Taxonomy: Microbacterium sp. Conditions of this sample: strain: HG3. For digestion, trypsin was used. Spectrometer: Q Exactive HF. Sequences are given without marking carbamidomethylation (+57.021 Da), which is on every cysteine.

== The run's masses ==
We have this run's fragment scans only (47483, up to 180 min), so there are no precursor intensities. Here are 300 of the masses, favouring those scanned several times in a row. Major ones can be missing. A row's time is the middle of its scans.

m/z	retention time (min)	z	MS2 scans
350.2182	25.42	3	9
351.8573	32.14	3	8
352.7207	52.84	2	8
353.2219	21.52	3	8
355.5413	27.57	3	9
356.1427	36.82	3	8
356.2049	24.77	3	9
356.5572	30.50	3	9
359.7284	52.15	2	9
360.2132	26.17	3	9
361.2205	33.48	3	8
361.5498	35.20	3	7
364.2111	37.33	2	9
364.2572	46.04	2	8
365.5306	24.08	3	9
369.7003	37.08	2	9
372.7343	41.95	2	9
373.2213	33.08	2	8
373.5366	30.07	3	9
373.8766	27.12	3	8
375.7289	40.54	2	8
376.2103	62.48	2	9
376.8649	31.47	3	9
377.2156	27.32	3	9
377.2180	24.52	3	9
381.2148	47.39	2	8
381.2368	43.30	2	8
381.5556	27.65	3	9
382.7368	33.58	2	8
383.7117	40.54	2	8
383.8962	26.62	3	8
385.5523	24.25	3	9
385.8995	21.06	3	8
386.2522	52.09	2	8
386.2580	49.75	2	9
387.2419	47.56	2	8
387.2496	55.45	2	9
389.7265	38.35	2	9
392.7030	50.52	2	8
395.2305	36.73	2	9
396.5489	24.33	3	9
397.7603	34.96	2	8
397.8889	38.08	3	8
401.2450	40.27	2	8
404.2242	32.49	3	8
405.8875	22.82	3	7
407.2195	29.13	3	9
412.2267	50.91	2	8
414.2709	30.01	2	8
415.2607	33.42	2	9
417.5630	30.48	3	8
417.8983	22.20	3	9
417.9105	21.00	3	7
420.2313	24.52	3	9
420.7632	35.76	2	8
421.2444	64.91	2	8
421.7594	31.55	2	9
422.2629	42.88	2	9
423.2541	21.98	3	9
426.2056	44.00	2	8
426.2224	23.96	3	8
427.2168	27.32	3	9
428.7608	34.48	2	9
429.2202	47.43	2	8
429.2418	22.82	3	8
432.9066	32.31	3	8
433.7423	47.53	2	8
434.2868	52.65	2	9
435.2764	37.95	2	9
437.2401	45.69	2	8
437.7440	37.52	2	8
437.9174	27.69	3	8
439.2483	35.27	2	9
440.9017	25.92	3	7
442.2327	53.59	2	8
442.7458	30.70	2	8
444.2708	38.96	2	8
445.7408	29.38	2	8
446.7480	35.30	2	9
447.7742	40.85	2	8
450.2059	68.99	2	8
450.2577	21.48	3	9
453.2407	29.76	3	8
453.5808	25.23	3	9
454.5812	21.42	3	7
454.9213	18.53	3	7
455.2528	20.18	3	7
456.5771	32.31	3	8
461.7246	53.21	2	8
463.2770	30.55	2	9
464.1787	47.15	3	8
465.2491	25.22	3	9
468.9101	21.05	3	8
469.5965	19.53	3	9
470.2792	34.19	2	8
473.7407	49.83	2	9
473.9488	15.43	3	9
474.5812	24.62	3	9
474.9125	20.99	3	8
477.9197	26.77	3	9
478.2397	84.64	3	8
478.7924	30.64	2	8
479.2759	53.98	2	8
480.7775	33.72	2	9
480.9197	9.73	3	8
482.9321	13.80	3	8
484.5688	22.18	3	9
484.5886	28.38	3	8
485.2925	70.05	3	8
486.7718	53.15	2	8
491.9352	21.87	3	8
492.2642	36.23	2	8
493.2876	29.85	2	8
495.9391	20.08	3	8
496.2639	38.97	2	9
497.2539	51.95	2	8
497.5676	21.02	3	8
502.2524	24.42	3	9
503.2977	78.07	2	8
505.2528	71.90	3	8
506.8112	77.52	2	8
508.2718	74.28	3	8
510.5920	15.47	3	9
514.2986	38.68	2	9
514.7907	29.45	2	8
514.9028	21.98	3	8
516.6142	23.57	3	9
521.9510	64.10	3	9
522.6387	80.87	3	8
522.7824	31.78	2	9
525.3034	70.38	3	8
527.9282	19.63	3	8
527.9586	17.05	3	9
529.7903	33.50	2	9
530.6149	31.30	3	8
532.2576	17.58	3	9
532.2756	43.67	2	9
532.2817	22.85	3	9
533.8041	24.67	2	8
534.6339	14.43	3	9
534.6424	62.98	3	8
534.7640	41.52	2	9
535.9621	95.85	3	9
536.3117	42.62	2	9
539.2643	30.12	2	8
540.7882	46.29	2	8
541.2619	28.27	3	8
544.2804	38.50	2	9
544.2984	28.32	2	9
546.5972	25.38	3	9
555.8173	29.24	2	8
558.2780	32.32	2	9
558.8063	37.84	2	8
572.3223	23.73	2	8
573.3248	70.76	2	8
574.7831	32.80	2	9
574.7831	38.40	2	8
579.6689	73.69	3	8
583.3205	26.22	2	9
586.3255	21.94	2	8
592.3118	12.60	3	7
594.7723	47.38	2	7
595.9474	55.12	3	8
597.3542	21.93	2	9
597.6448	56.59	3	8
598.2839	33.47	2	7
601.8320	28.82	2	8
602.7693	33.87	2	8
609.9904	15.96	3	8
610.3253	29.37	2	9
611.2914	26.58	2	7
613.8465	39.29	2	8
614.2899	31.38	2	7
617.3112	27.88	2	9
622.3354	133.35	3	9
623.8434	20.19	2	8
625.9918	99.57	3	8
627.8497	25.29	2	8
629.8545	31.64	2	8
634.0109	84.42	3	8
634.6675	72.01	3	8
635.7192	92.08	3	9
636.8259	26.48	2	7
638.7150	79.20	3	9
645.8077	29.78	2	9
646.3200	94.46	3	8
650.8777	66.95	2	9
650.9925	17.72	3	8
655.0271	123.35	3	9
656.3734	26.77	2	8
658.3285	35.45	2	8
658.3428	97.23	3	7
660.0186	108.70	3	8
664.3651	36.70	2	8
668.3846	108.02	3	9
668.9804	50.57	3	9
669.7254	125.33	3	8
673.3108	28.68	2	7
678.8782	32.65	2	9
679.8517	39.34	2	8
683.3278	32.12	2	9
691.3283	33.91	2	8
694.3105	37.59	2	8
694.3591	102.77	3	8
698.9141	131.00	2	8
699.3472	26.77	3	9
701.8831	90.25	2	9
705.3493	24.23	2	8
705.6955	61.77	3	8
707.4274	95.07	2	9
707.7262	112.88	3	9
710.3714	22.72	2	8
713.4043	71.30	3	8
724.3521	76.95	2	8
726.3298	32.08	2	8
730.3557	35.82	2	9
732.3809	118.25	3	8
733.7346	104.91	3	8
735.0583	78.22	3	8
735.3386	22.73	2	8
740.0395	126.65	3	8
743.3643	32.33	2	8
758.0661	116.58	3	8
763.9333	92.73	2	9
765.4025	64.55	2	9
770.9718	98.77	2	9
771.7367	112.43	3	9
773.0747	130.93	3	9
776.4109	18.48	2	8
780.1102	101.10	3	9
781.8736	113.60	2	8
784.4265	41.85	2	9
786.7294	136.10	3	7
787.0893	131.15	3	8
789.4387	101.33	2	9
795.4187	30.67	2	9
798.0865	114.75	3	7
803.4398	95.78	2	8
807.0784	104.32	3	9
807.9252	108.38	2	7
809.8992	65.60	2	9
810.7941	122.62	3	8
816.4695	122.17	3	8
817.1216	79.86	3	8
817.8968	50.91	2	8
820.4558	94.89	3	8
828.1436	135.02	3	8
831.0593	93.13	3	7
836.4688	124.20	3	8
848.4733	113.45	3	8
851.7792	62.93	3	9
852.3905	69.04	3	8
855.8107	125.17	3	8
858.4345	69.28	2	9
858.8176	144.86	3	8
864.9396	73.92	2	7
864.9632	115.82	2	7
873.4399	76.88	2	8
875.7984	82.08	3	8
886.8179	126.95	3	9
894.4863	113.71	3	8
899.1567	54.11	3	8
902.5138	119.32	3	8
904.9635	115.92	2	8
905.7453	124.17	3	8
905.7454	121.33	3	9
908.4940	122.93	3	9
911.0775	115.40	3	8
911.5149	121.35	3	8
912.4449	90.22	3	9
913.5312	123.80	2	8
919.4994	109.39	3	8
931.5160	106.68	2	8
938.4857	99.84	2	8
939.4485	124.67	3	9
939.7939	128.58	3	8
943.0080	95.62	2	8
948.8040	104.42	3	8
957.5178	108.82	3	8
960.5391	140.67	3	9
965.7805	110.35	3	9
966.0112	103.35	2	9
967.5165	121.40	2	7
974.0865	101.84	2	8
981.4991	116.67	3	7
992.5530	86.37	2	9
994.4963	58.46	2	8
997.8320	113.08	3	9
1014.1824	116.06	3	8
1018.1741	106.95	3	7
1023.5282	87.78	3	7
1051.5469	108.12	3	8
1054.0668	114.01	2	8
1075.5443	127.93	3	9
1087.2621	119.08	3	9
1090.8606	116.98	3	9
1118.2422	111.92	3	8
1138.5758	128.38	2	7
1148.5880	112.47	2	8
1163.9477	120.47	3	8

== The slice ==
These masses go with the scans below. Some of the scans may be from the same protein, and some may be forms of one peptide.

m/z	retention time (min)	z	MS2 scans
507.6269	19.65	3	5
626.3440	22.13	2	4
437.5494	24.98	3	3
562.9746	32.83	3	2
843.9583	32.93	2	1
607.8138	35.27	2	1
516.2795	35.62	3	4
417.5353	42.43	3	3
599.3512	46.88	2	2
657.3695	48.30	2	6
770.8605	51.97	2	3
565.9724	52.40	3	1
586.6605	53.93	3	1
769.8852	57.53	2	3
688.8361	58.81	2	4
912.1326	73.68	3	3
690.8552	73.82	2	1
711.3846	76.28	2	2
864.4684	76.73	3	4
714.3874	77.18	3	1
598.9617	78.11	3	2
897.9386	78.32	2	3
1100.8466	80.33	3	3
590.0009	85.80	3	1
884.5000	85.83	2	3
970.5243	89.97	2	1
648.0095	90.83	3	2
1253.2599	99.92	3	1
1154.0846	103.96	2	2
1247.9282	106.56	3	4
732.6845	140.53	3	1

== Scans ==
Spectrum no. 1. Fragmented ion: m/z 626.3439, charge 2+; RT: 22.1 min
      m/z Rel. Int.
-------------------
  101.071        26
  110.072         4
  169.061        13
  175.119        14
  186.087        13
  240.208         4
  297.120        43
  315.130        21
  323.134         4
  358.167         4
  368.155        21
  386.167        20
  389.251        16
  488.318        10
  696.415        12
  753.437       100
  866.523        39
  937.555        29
Marked peaks:
- y1, 175.119
- y3, 389.251
- y4, 488.318
- y6, 696.415
- y7, 753.437
- y8, 866.523
- y9, 937.555
- b3, 315.130
- b4, 386.167
- b2-H2O, 169.061
- b3-H2O, 297.120
- b4-H2O, 368.155
- int. GQ, 186.087
- Q immonium, 101.071
- H immonium, 110.072
Shortlist:
1. EGQAIGAHVTLR, high

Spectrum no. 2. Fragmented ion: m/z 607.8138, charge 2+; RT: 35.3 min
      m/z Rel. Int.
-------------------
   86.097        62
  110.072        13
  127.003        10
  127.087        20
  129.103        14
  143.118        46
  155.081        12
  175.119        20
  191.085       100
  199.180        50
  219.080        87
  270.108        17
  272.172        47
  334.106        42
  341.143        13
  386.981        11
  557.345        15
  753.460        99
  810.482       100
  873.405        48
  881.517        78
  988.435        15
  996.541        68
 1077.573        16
Marked peaks:
- y1, 175.119
- y2, 272.172
- y5, 557.345
- y7, 753.460
- y8, 810.482
- y9, 881.517
- y10, 996.541
- b2, 219.080
- b3, 334.106
- b2-CH4SO, 155.081
- b3-CH4SO, 270.108
- b4-CH4SO, 341.143
- a2, 191.085
- L/I immonium, 86.097
Shortlist:
1. M[+15.9949]ADAGPVTALPR, high

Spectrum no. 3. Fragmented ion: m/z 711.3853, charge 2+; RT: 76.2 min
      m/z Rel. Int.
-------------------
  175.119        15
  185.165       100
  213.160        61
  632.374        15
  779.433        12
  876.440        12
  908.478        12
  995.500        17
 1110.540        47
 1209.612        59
Marked peaks:
- y1, 175.119
- y6, 632.374
- y7, 779.433
- y8, 908.478
- y9, 995.500
- y10, 1110.540
- y11, 1209.612
- b2, 213.160
- a2, 185.165
Shortlist:
1. LVVDSEFGVSLTR, high

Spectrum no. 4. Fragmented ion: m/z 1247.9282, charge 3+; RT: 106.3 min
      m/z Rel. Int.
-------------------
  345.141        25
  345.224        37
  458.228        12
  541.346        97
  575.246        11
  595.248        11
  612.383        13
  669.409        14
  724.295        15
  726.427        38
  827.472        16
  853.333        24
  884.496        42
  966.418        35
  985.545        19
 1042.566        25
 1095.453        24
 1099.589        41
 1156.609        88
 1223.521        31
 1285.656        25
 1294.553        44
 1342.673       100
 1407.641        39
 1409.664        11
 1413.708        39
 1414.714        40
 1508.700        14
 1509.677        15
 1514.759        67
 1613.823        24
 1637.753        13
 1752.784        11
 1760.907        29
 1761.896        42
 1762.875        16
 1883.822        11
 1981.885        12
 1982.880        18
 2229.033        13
Marked peaks:
- y3, 345.224
- y5, 541.346
- y6, 612.383
- y7, 669.409
- y8, 726.427
- y9, 827.472
- y10, 884.496
- y11, 985.545
- y12, 1042.566
- y13, 1099.589
- y14, 1156.609
- y15, 1285.656
- y16, 1342.673
- y17, 1413.708
- y18, 1514.759
- y19, 1613.823
- y20, 1760.907
- b6, 595.248
- b7, 724.295
- b8, 853.333
- b9, 966.418
- b10, 1095.453
- b11, 1223.521
- b12, 1294.553
- b13, 1407.641
- b14, 1508.700
- b19, 1981.885
- int. TGAD, 345.141
- y17 iso1, 1414.714
- y20 iso1, 1761.896
- b19 iso1, 1982.880
Shortlist:
1. AAEDHAEEIEQALTGADMVFVTAGEGGGTGTGGAPVVAR, high

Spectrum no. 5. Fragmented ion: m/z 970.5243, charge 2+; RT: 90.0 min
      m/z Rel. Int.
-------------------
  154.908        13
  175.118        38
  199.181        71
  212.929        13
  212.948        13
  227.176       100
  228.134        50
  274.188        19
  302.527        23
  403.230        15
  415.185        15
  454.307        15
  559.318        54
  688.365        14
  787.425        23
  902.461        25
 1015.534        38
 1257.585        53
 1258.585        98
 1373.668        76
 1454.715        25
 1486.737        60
Marked peaks:
- y1, 175.118
- y2, 274.188
- y3, 403.230
- y5, 559.318
- y6, 688.365
- y7, 787.425
- y8, 902.461
- y9, 1015.534
- y12, 1373.668
- y13, 1486.737
- b2, 227.176
- b4, 454.307
- a2, 199.181
- int. VQ, 228.134
- int. EGVE, 415.185
Shortlist:
1. ILVQLNDELDVEGVEVR, high

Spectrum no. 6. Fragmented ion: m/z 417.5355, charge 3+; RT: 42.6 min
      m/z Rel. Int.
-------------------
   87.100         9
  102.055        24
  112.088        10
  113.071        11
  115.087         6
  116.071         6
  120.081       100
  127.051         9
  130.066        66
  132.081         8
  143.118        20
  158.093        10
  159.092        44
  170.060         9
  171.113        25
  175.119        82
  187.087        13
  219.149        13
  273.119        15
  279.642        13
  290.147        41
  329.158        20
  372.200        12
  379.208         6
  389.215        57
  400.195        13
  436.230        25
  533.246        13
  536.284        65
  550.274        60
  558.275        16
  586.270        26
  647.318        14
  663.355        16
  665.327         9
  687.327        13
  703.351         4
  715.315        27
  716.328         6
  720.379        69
Marked peaks:
- y1, 175.119
- y2, 290.147
- y3, 389.215
- y4, 536.284
- y5, 665.327
- b3, 329.158
- b4, 400.195
- b5, 586.270
- b6, 715.315
- y1-NH3, 158.093
- y2-NH3, 273.119
- y5-H2O, 647.318
- a4, 372.200
- E immonium, 102.055
- R-NH3 immonium, 112.088
- F immonium, 120.081
- W immonium, 159.092
Shortlist:
1. GDRAWEFVDR, high
Looks chimeric with: IGINGFGR (2+), giving b2 171.113, y3 379.208, y4 436.230, y5 550.274, y6 663.355, y7 720.379

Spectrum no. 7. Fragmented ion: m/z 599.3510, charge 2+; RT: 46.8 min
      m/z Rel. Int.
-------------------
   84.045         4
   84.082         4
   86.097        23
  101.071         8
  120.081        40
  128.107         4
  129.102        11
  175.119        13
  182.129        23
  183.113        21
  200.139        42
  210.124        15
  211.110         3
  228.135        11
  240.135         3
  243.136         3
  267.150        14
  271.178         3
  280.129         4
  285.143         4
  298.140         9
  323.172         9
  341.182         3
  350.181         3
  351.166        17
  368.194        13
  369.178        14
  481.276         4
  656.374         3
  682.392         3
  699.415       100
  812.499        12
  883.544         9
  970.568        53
Marked peaks:
- y1, 175.119
- y6, 699.415
- y7, 812.499
- y8, 883.544
- y9, 970.568
- b2, 228.135
- y2-NH3, 271.178
- y6-NH3, 682.392
- b2-H2O, 210.124
- b2-NH3, 211.110
- b3-NH3, 298.140
- b4-H2O, 368.194
- b4-NH3, 369.178
- b5-H2O, 481.276
- a1, 101.071
- a2, 200.139
- Q-NH3 immonium, 84.045
- L/I immonium, 86.097
Shortlist:
1. QVSALPVSQLR, high

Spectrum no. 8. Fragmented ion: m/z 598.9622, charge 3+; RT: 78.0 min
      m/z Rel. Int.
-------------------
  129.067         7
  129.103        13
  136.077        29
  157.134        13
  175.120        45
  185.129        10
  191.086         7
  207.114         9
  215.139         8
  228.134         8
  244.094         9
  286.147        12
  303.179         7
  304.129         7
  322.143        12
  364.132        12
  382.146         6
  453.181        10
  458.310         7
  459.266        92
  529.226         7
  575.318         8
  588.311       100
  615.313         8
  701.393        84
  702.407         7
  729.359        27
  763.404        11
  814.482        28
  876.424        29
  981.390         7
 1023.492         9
Marked peaks:
- y1, 175.120
- y2, 303.179
- y4, 459.266
- y5, 588.311
- y6, 701.393
- y7, 814.482
- y11^2, 615.313
- b3, 382.146
- b4, 453.181
- b9, 981.390
- y2-NH3, 286.147
- b3-H2O, 364.132
- a2, 191.086
- int. AL-CO, 157.134
- int. AL, 185.129
- int. VQ, 228.134
- int. DQ, 244.094
- int. SYA-H2O, 304.129
- int. SYA, 322.143
- Y immonium, 136.077
Shortlist:
1. MSYALGDDQLLEGVQR, high

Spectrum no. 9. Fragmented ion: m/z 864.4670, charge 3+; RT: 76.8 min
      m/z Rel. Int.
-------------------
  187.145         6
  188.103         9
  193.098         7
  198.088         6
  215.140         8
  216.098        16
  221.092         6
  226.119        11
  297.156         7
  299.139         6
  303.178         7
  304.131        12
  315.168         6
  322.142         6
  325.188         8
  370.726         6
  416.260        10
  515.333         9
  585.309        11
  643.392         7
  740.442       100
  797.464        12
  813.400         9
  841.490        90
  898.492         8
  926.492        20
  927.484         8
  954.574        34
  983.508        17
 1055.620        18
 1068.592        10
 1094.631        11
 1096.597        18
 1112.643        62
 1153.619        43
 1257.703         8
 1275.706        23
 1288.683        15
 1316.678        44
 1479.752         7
Marked peaks:
- y2, 303.178
- y3, 416.260
- y4, 515.333
- y5, 643.392
- y6, 740.442
- y6^2, 370.726
- y7, 841.490
- y8, 954.574
- y9, 1055.620
- y10, 1112.643
- y11, 1275.706
- b2, 216.098
- b3, 315.168
- b5, 585.309
- b7, 813.400
- b8, 926.492
- b9, 983.508
- b10, 1096.597
- b11, 1153.619
- b12, 1316.678
- b13, 1479.752
- y10-H2O, 1094.631
- y11-H2O, 1257.703
- b2-H2O, 198.088
- b3-H2O, 297.156
- a2, 188.103
- a8, 898.492
- a10, 1068.592
- a12, 1288.683
- int. TI-CO, 187.145
- int. GY-CO, 193.098
- int. TI, 215.140
- int. GY, 221.092
- int. PQ, 226.119
- int. YGT-H2O, 304.131
- int. YGT, 322.142
- int. PQV, 325.188
Shortlist:
1. NTVNRPMIGLGYYGTITPQVIQR, high

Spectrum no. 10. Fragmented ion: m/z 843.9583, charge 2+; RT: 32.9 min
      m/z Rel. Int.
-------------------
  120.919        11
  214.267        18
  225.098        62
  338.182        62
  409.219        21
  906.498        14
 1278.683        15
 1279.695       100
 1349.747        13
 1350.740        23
Marked peaks:
- y11, 1278.683
- b2, 225.098
- b3, 338.182
- b4, 409.219
Shortlist:
1. SHLAPYLPSHPLAQR, low

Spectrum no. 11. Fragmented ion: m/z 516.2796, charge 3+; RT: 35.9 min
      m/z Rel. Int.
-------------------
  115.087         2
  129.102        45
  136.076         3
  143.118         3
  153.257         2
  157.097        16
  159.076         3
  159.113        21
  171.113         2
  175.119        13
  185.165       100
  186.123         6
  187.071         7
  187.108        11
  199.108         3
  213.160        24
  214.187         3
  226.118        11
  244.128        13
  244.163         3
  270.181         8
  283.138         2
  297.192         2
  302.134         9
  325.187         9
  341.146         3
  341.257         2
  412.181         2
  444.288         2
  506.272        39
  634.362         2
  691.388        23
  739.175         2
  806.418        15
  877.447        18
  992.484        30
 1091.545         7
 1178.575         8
Marked peaks:
- y1, 175.119
- y4, 506.272
- y5, 634.362
- y6, 691.388
- y7, 806.418
- y8, 877.447
- y9, 992.484
- y10, 1091.545
- y11, 1178.575
- b2, 213.160
- b3, 270.181
- a2, 185.165
- int. VG-CO, 129.102
- int. VG, 157.097
- int. DA-CO, 159.076
- int. VS-CO, 159.113
- int. GK, 186.123
- int. DA, 187.071
- int. VS, 187.108
- int. GVS-H2O, 226.118
- int. GVS, 244.128
- int. KPA, 297.192
- int. SVD, 302.134
- Y immonium, 136.076
Shortlist:
1. LVGVSVDADGKPAYR, high

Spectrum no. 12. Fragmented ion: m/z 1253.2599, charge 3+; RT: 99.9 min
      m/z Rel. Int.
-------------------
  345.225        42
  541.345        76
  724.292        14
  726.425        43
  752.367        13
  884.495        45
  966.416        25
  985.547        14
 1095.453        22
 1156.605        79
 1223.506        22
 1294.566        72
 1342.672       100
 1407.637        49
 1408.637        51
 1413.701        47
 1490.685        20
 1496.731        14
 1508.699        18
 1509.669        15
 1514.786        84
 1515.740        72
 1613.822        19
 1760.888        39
Compared with scan 4, this peptide measures about 16.00 Da heavier. The peaks in common include scan 4's y8, y10, y11, y14, y16, y17, y19 and y20.
Marked peaks:
- y3, 345.225
- y5, 541.345
- y8, 726.425
- y10, 884.495
- y11, 985.547
- y14, 1156.605
- y16, 1342.672
- y17, 1413.701
- y19, 1613.822
- y20, 1760.888
- b7, 724.292
- b9, 966.416
- b10, 1095.453
- b11, 1223.506
- b12, 1294.566
- b13, 1407.637
- b14, 1508.699
- y18-H2O, 1496.731
- b14-H2O, 1490.685
- b13 iso1, 1408.637
Shortlist:
1. AAEDHAEEIEQALTGADM[+15.9949]VFVTAGEGGGTGTGGAPVVAR, fairly high

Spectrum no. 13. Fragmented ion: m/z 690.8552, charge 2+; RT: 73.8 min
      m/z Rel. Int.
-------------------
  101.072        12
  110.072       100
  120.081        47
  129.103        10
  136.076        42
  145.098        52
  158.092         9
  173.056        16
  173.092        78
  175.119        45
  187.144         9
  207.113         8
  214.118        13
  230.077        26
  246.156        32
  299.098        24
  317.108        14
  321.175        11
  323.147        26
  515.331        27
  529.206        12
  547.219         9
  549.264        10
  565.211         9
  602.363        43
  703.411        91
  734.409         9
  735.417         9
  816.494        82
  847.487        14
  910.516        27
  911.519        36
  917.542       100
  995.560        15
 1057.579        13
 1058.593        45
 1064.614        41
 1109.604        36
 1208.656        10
Marked peaks:
- y1, 175.119
- y2, 246.156
- y5, 515.331
- y6, 602.363
- y7, 703.411
- y8, 816.494
- y9, 917.542
- y10, 1064.614
- y12, 1208.656
- b2, 173.056
- b3, 230.077
- b4, 317.108
- y1-NH3, 158.092
- b4-H2O, 299.098
- b6-H2O, 547.219
- F immonium, 120.081
Shortlist:
1. DGGSFTLTSGVLAR, fairly high

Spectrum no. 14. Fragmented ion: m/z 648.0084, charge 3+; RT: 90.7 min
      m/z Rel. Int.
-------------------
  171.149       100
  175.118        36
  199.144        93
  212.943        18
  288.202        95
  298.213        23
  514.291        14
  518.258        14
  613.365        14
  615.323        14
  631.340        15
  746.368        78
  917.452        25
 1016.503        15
Marked peaks:
- y1, 175.118
- y2, 288.202
- y4, 518.258
- y5, 631.340
- y6, 746.368
- y9, 1016.503
- b2, 199.144
- b3, 298.213
- a2, 171.149
Shortlist:
1. VVVVATDELGNVDLDDLR, fairly high

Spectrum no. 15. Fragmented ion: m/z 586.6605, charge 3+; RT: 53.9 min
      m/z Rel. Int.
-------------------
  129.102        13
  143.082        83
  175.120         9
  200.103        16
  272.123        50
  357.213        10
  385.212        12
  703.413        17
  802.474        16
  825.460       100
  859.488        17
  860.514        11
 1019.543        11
Marked peaks:
- y1, 175.120
- y8, 825.460
- y10, 1019.543
- b2, 143.082
- b3, 272.123
- b4, 385.212
- a4, 357.213
Shortlist:
1. AAEILAAVGHPGGPLTQR, fairly high

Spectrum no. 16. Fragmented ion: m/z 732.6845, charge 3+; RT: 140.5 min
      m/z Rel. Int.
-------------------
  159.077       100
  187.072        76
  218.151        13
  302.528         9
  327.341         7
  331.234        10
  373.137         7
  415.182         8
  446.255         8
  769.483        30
Marked peaks: none
Shortlist: no confident match

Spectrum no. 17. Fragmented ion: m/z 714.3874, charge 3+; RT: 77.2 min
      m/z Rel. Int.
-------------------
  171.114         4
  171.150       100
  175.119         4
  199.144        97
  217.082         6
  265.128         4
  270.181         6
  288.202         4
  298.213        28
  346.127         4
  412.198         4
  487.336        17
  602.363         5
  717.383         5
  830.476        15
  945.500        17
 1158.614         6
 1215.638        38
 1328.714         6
Against scan 14, this peptide measures about 199.14 Da heavier. Recurring here: that scan's b2 and b3. Shifted by that mass: that scan's y2 to 487.336 (y4 here), y4 to 717.383 (y6 here), y5 to 830.476 (y7 here), y6 to 945.500 (y8 here), y9 to 1215.638 (y11 here).
Marked peaks:
- y4, 487.336
- y5, 602.363
- y6, 717.383
- y7, 830.476
- y8, 945.500
- y10, 1158.614
- y11, 1215.638
- y12, 1328.714
- b2, 199.144
- b3, 298.213
- a2, 171.150
- int. VA, 171.114
- int. TD, 217.082
- int. VVA, 270.181
- int. TDE, 346.127
Shortlist:
1. VVVVATDELGNVDLDDLRAK, high

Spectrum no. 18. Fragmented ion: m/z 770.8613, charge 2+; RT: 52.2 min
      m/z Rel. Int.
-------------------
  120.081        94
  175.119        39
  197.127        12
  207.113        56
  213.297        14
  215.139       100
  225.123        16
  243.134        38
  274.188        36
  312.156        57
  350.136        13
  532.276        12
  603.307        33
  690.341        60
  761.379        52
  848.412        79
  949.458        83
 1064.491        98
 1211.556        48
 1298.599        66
Marked peaks:
- y1, 175.119
- y2, 274.188
- y4, 532.276
- y5, 603.307
- y6, 690.341
- y7, 761.379
- y8, 848.412
- y9, 949.458
- y10, 1064.491
- y11, 1211.556
- y12, 1298.599
- b2, 243.134
- b2-H2O, 225.123
- b3-H2O, 312.156
- a2, 215.139
- int. SFD, 350.136
- F immonium, 120.081
Shortlist:
1. ELSFDTSASAEEVR, high

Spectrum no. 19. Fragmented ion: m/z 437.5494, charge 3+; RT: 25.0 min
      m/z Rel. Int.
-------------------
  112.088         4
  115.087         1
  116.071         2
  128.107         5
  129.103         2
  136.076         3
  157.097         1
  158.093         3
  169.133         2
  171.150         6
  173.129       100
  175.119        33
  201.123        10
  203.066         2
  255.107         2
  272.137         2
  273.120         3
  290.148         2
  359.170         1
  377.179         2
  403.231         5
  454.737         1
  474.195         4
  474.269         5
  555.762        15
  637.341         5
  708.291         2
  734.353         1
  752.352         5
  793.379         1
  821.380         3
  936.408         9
Marked peaks:
- y1, 175.119
- y2, 290.148
- y3, 403.231
- y4, 474.269
- y5, 637.341
- y6, 752.352
- y7^2, 454.737
- y9^2, 555.762
- b2, 201.123
- y1-NH3, 158.093
- y2-H2O, 272.137
- y2-NH3, 273.120
- y6-H2O, 734.353
- a2, 173.129
- int. SD, 203.066
- int. SDR, 359.170
- int. SDRD, 474.195
- R-NH3 immonium, 112.088
- Y immonium, 136.076
Shortlist:
1. SLSDRDYALDR, high

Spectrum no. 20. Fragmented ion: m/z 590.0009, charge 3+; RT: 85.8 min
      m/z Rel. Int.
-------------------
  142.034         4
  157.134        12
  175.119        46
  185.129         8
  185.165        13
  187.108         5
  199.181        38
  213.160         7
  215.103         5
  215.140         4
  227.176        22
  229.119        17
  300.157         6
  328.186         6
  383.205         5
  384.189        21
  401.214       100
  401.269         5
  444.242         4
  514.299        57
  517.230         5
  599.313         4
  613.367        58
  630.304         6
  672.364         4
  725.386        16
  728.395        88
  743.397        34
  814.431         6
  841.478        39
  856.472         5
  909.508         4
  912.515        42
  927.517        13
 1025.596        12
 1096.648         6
Marked peaks:
- y1, 175.119
- y3, 401.214
- y4, 514.299
- y5, 613.367
- y6, 728.395
- y7, 841.478
- y8, 912.515
- y9, 1025.596
- y10, 1096.648
- b2, 227.176
- b6, 672.364
- b7, 743.397
- b8, 856.472
- b9, 927.517
- y3-H2O, 383.205
- y3-NH3, 384.189
- b7-H2O, 725.386
- b9-H2O, 909.508
- a2, 199.181
- int. AL-CO, 157.134
- int. AL, 185.129
- int. VI-CO, 185.165
- int. DV-CO, 187.108
- int. VI, 213.160
- int. DV, 215.103
- int. LT, 215.140
- int. LD, 229.119
- int. ALD, 300.157
- int. LDV, 328.186
Shortlist:
1. ILTSEQALALDVIPER, medium
2. IITSEQALALDVIPER, very low
Mass alone cannot separate the I and L versions.

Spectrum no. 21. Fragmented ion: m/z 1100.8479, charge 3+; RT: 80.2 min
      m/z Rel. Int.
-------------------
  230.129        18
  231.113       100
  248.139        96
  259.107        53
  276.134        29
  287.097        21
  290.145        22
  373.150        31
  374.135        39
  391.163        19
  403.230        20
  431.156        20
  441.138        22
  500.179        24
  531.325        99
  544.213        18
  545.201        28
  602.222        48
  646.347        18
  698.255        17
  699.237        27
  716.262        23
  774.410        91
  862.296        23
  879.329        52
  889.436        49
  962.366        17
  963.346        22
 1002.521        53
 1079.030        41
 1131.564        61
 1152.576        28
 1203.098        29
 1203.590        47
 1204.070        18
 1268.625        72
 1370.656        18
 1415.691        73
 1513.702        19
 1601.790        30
Marked peaks:
- y2, 290.145
- y3, 403.230
- y4, 531.325
- y5, 646.347
- y6, 774.410
- y7, 889.436
- y8, 1002.521
- y9, 1131.564
- y10, 1268.625
- y11, 1415.691
- y13, 1601.790
- y18^2, 1079.030
- y19^2, 1152.576
- y20^2, 1203.098
- b2, 276.134
- b3, 391.163
- b2-NH3, 259.107
- b3-H2O, 373.150
- b3-NH3, 374.135
- b4-NH3, 431.156
- b5-H2O, 544.213
- b5-NH3, 545.201
- b6-NH3, 602.222
- b7-NH3, 716.262
- b8-NH3, 879.329
- a2, 248.139
- int. DGN, 287.097
- y20^2 iso1, 1203.590
Shortlist:
1. QFDGNGNYTFGLQEQSVFHEIDQDKIDR, high

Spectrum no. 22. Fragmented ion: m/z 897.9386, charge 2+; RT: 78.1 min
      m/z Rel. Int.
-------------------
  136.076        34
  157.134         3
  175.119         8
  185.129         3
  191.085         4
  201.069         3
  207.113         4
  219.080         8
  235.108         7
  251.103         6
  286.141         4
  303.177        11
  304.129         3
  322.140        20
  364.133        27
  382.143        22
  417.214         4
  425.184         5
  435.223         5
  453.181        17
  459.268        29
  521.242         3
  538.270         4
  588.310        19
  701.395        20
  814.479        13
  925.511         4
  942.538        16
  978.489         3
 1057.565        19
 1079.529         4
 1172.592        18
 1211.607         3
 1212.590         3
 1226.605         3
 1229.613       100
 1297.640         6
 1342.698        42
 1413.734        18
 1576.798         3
The same neutral mass as scan 8, in a different charge state and at about the same time. Shared peaks include scan 8's b3, b4, y1, y2, y4, y5, y6 and y7.
Marked peaks:
- y1, 175.119
- y2, 303.177
- y4, 459.268
- y5, 588.310
- y6, 701.395
- y7, 814.479
- y8, 942.538
- y9, 1057.565
- y10, 1172.592
- y11, 1229.613
- y12, 1342.698
- y13, 1413.734
- y14, 1576.798
- b2, 219.080
- b3, 382.143
- b4, 453.181
- y8-NH3, 925.511
- y11-H2O, 1211.607
- y11-NH3, 1212.590
- b2-H2O, 201.069
- b3-H2O, 364.133
- a2, 191.085
- a4, 425.184
- int. AL-CO, 157.134
- int. AL, 185.129
- int. YA-CO, 207.113
- int. YA, 235.108
- int. SY, 251.103
- int. SYA-H2O, 304.129
- int. SYA, 322.140
- int. SYAL, 435.223
- Y immonium, 136.076
Shortlist:
1. MSYALGDDQLLEGVQR, high
Looks chimeric with: LGDLVAFTGSASTAESLR (2+), giving b3 286.141, y10 978.489, y11 1079.529, y12 1226.605, y13 1297.640

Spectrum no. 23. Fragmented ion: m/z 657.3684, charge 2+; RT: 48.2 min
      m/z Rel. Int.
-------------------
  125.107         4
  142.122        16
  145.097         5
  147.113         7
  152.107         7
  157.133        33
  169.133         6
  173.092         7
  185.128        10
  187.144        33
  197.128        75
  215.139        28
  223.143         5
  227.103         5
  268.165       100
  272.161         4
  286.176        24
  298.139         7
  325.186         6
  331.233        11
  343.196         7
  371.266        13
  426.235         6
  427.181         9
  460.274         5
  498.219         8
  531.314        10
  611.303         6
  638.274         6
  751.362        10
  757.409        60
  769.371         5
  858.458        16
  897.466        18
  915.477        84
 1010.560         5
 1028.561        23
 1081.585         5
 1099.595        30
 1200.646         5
Marked peaks:
- y1, 147.113
- y3, 331.233
- y4, 460.274
- y5, 531.314
- y7, 757.409
- y8, 858.458
- y9, 915.477
- y10, 1028.561
- y11, 1099.595
- y12, 1200.646
- b2, 215.139
- b3, 286.176
- y9-H2O, 897.466
- y10-H2O, 1010.560
- y11-H2O, 1081.585
- b2-H2O, 197.128
- b3-H2O, 268.165
- a2, 187.144
- int. TA-CO, 145.097
- int. AI-CO, 157.133
- int. TA, 173.092
- int. AI, 185.128
- int. PE, 227.103
- int. IGT, 272.161
- int. PEA, 298.139
- int. TAIG, 343.196
- int. PEAE, 427.181
- int. PEAEA, 498.219
- int. PEAEAL, 611.303
Shortlist:
1. LTAIGTPEAEALK, high

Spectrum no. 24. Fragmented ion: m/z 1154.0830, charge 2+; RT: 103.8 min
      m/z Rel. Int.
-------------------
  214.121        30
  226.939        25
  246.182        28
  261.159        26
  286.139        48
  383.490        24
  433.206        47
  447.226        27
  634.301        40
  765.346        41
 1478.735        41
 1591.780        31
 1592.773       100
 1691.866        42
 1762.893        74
Marked peaks:
- y2, 246.182
- y6, 634.301
- y7, 765.346
- y15, 1591.780
- b3, 286.139
- b4, 433.206
Shortlist:
1. GVEFIAVNTDAQALLMSDADVK, fairly high

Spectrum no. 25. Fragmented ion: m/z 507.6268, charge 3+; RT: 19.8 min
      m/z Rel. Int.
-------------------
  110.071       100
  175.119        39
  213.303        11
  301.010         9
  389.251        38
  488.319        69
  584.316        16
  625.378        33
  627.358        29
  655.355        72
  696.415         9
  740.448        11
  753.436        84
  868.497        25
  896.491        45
Against scan 1, the neutral mass is about 269.19 Da heavier. Shared peaks include scan 1's y1, y3, y4, y6 and y7. Moved by the same mass: that scan's b3 to 584.316 (b5 here), b4 to 655.355 (b6 here).
Marked peaks:
- y1, 175.119
- y3, 389.251
- y4, 488.319
- y5, 625.378
- y6, 696.415
- y7, 753.436
- b5, 584.316
- b6, 655.355
- b9, 896.491
- a6, 627.358
- a9, 868.497
- H immonium, 110.071
Shortlist:
1. LREGQAIGAHVTLR, high

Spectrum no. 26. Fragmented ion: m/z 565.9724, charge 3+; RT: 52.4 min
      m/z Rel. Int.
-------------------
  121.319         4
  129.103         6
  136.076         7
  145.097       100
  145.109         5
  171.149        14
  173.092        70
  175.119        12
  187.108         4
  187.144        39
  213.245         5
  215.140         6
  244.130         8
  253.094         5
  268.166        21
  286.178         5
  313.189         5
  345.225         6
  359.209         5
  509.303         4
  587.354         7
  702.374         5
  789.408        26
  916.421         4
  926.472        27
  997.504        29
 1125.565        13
Marked peaks:
- y1, 175.119
- y3, 345.225
- y5, 587.354
- y6, 702.374
- y7, 789.408
- y8, 926.472
- y9, 997.504
- y10, 1125.565
- b2, 173.092
- b3, 244.130
- a2, 145.097
- int. TL-CO, 187.144
- int. TL, 215.140
- int. ATL-H2O, 268.166
- int. ATL, 286.178
- int. LQA, 313.189
Shortlist:
1. TAATLLQAHSDLEGIR, high

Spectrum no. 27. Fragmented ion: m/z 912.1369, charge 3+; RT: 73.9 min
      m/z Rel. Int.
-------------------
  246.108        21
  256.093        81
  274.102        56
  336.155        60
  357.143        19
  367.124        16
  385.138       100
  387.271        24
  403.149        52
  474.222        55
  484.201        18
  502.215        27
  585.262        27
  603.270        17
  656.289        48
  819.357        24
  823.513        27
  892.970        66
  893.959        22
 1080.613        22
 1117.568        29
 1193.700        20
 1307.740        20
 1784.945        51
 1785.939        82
Marked peaks: none
Shortlist: unknown

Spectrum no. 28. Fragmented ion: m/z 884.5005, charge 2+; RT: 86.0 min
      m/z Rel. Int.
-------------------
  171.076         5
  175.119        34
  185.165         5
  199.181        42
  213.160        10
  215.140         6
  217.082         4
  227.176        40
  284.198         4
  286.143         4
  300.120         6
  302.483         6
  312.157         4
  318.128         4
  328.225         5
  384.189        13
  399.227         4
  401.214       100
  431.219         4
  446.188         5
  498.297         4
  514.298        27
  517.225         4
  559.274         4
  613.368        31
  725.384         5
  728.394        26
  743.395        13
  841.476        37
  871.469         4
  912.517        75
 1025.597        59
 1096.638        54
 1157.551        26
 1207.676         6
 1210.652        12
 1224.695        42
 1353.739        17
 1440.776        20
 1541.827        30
Marked peaks:
- y1, 175.119
- y3, 401.214
- y4, 514.298
- y5, 613.368
- y6, 728.394
- y7, 841.476
- y8, 912.517
- y9, 1025.597
- y10, 1096.638
- y11, 1224.695
- y12, 1353.739
- y13, 1440.776
- y14, 1541.827
- b2, 227.176
- b3, 328.225
- b7, 743.395
- y3-NH3, 384.189
- y11-NH3, 1207.676
- b7-H2O, 725.384
- a2, 199.181
- int. VI-CO, 185.165
- int. VI, 213.160
- int. LT, 215.140
- int. SE, 217.082
- int. TSE-H2O, 300.120
- int. TSE, 318.128
- int. ALDV, 399.227
- int. TSEQ, 446.188
Shortlist:
1. ILTSEQALALDVIPER, medium
2. IITSEQALALDVIPER, very low
Mass alone cannot separate the I and L versions.

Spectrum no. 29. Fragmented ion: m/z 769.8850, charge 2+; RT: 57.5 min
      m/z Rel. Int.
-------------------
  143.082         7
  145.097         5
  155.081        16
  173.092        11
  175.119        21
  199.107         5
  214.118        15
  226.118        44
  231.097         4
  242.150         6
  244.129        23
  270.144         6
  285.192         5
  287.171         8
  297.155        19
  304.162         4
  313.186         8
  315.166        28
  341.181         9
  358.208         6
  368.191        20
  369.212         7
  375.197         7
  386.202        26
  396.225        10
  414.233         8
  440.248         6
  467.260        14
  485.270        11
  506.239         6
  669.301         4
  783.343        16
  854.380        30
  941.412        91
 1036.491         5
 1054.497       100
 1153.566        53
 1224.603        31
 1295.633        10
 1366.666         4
Marked peaks:
- y1, 175.119
- y2, 304.162
- y3, 375.197
- y4, 506.239
- y5, 669.301
- y6, 783.343
- y7, 854.380
- y8, 941.412
- y9, 1054.497
- y10, 1153.566
- y11, 1224.603
- y12, 1295.633
- y13, 1366.666
- b2, 173.092
- b3, 244.129
- b4, 315.166
- b5, 386.202
- b6, 485.270
- y9-H2O, 1036.491
- b2-H2O, 155.081
- b3-H2O, 226.118
- b4-H2O, 297.155
- b5-H2O, 368.191
- b6-H2O, 467.260
- a2, 145.097
- a4, 287.171
- a5, 358.208
- int. AA, 143.082
- int. AAA, 214.118
- int. AAV, 242.150
- int. AAAV, 313.186
Shortlist:
1. ATAAAVLSANYMAER, high

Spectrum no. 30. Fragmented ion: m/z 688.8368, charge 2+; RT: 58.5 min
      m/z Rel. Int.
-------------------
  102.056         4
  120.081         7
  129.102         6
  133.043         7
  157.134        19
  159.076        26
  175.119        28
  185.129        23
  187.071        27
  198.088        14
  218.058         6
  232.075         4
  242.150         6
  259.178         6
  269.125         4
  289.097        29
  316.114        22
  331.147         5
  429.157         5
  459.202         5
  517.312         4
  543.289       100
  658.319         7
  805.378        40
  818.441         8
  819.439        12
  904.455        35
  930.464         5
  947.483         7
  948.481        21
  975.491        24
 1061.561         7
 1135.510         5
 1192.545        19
Marked peaks:
- y1, 175.119
- y5, 543.289
- y6, 658.319
- y7, 805.378
- y8, 904.455
- y9, 975.491
- y10, 1135.510
- y11, 1192.545
- b2, 185.129
- b3, 242.150
- a2, 157.134
- int. GC, 218.058
- int. CA, 232.075
- int. AGC, 289.097
- int. CAV, 331.147
- F immonium, 120.081
- C(cam) immonium, 133.043
Shortlist:
1. LAGCAVFDPVGDR, high

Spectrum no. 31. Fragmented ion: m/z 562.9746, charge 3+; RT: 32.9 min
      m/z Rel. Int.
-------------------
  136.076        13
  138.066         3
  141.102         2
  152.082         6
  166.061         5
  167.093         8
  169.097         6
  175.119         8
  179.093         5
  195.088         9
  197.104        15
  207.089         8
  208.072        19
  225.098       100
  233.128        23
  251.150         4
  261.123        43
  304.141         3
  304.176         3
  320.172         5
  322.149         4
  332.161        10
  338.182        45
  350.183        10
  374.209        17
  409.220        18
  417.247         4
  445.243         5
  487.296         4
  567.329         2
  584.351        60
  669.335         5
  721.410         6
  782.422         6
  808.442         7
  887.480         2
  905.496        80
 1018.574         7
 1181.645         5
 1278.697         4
Marked peaks:
- y1, 175.119
- y4, 487.296
- y5, 584.351
- y6, 721.410
- y7, 808.442
- y8, 905.496
- y9, 1018.574
- y10, 1181.645
- y11, 1278.697
- b2, 225.098
- b3, 338.182
- b4, 409.220
- b6, 669.335
- b7, 782.422
- y5-NH3, 567.329
- y8-H2O, 887.480
- b2-H2O, 207.089
- b3-H2O, 320.172
- a2, 197.104
- int. AP-CO, 141.102
- int. AP, 169.097
- int. PY-CO, 233.128
- int. HL, 251.150
- int. PY, 261.123
- int. PSH-H2O, 304.141
- int. PSH, 322.149
- int. APY, 332.161
- int. PYL, 374.209
- int. LAPY, 445.243
- Y immonium, 136.076
Shortlist:
1. SHLAPYLPSHPLAQR, high

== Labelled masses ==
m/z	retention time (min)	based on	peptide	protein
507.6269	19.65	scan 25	LREGQAIGAHVTLR	rplE
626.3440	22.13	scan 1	EGQAIGAHVTLR	rplE
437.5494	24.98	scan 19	SLSDRDYALDR	gcvP
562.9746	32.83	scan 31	SHLAPYLPSHPLAQR	gcvP
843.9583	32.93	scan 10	SHLAPYLPSHPLAQR (uncertain)	gcvP, if the peptide is right
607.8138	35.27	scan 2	M[+15.9949]ADAGPVTALPR	-
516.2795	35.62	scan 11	LVGVSVDADGKPAYR	gcvP
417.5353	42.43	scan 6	GDRAWEFVDR	rplE
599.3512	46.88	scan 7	QVSALPVSQLR	-
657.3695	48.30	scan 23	LTAIGTPEAEALK	-
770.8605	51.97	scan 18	ELSFDTSASAEEVR	-
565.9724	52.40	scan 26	TAATLLQAHSDLEGIR	-
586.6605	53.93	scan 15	AAEILAAVGHPGGPLTQR	HTH cro/C1-type domain-containing protein (A0A4Y4B4X3)
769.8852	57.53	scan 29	ATAAAVLSANYMAER	gcvP
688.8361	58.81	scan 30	LAGCAVFDPVGDR	CBS domain-containing protein (A0A4Y4B508)
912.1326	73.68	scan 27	unlabelled	-
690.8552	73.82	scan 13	DGGSFTLTSGVLAR	-
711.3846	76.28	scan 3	LVVDSEFGVSLTR	tilS
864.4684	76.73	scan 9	NTVNRPMIGLGYYGTITPQVIQR	gcvP
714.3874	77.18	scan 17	VVVVATDELGNVDLDDLRAK	gcvP
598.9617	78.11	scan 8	MSYALGDDQLLEGVQR	-
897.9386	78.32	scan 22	MSYALGDDQLLEGVQR	-
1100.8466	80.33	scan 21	QFDGNGNYTFGLQEQSVFHEIDQDKIDR	rplE
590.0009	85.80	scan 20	ILTSEQALALDVIPER (I or L uncertain)	-
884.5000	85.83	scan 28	ILTSEQALALDVIPER (I or L uncertain)	-
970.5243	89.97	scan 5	ILVQLNDELDVEGVEVR	-
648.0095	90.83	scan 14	VVVVATDELGNVDLDDLR	gcvP
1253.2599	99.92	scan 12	AAEDHAEEIEQALTGADM[+15.9949]VFVTAGEGGGTGTGGAPVVAR	ftsZ
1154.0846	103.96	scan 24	GVEFIAVNTDAQALLMSDADVK	ftsZ
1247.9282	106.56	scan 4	AAEDHAEEIEQALTGADMVFVTAGEGGGTGTGGAPVVAR	ftsZ
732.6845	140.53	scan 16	unlabelled	-

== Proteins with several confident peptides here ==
- Scans 1, 6, 21 and 25: 4 peptides of 50S ribosomal protein L5 (rplE, A0ACD4B3S2, Microbacterium maritypicum). These scans cover residues 91-114 and 133-160 of its 196 residues.
- Scans 4, 12 and 24: 2 peptides of Cell division protein FtsZ (ftsZ, A0ACD4BA80, Microbacterium maritypicum). These scans cover residues 34-55 and 78-116 of its 380 residues.
- Scans 9, 11, 14, 17, 19, 29 and 31: 7 peptides of Glycine dehydrogenase (decarboxylating) (gcvP, A0A4Y4BAK5, Microbacterium maritypicum). These scans cover residues 84-106, 307-321, 497-507, 622-641, 731-745 and 788-802 of its 967 residues. Scan 10 may belong here too.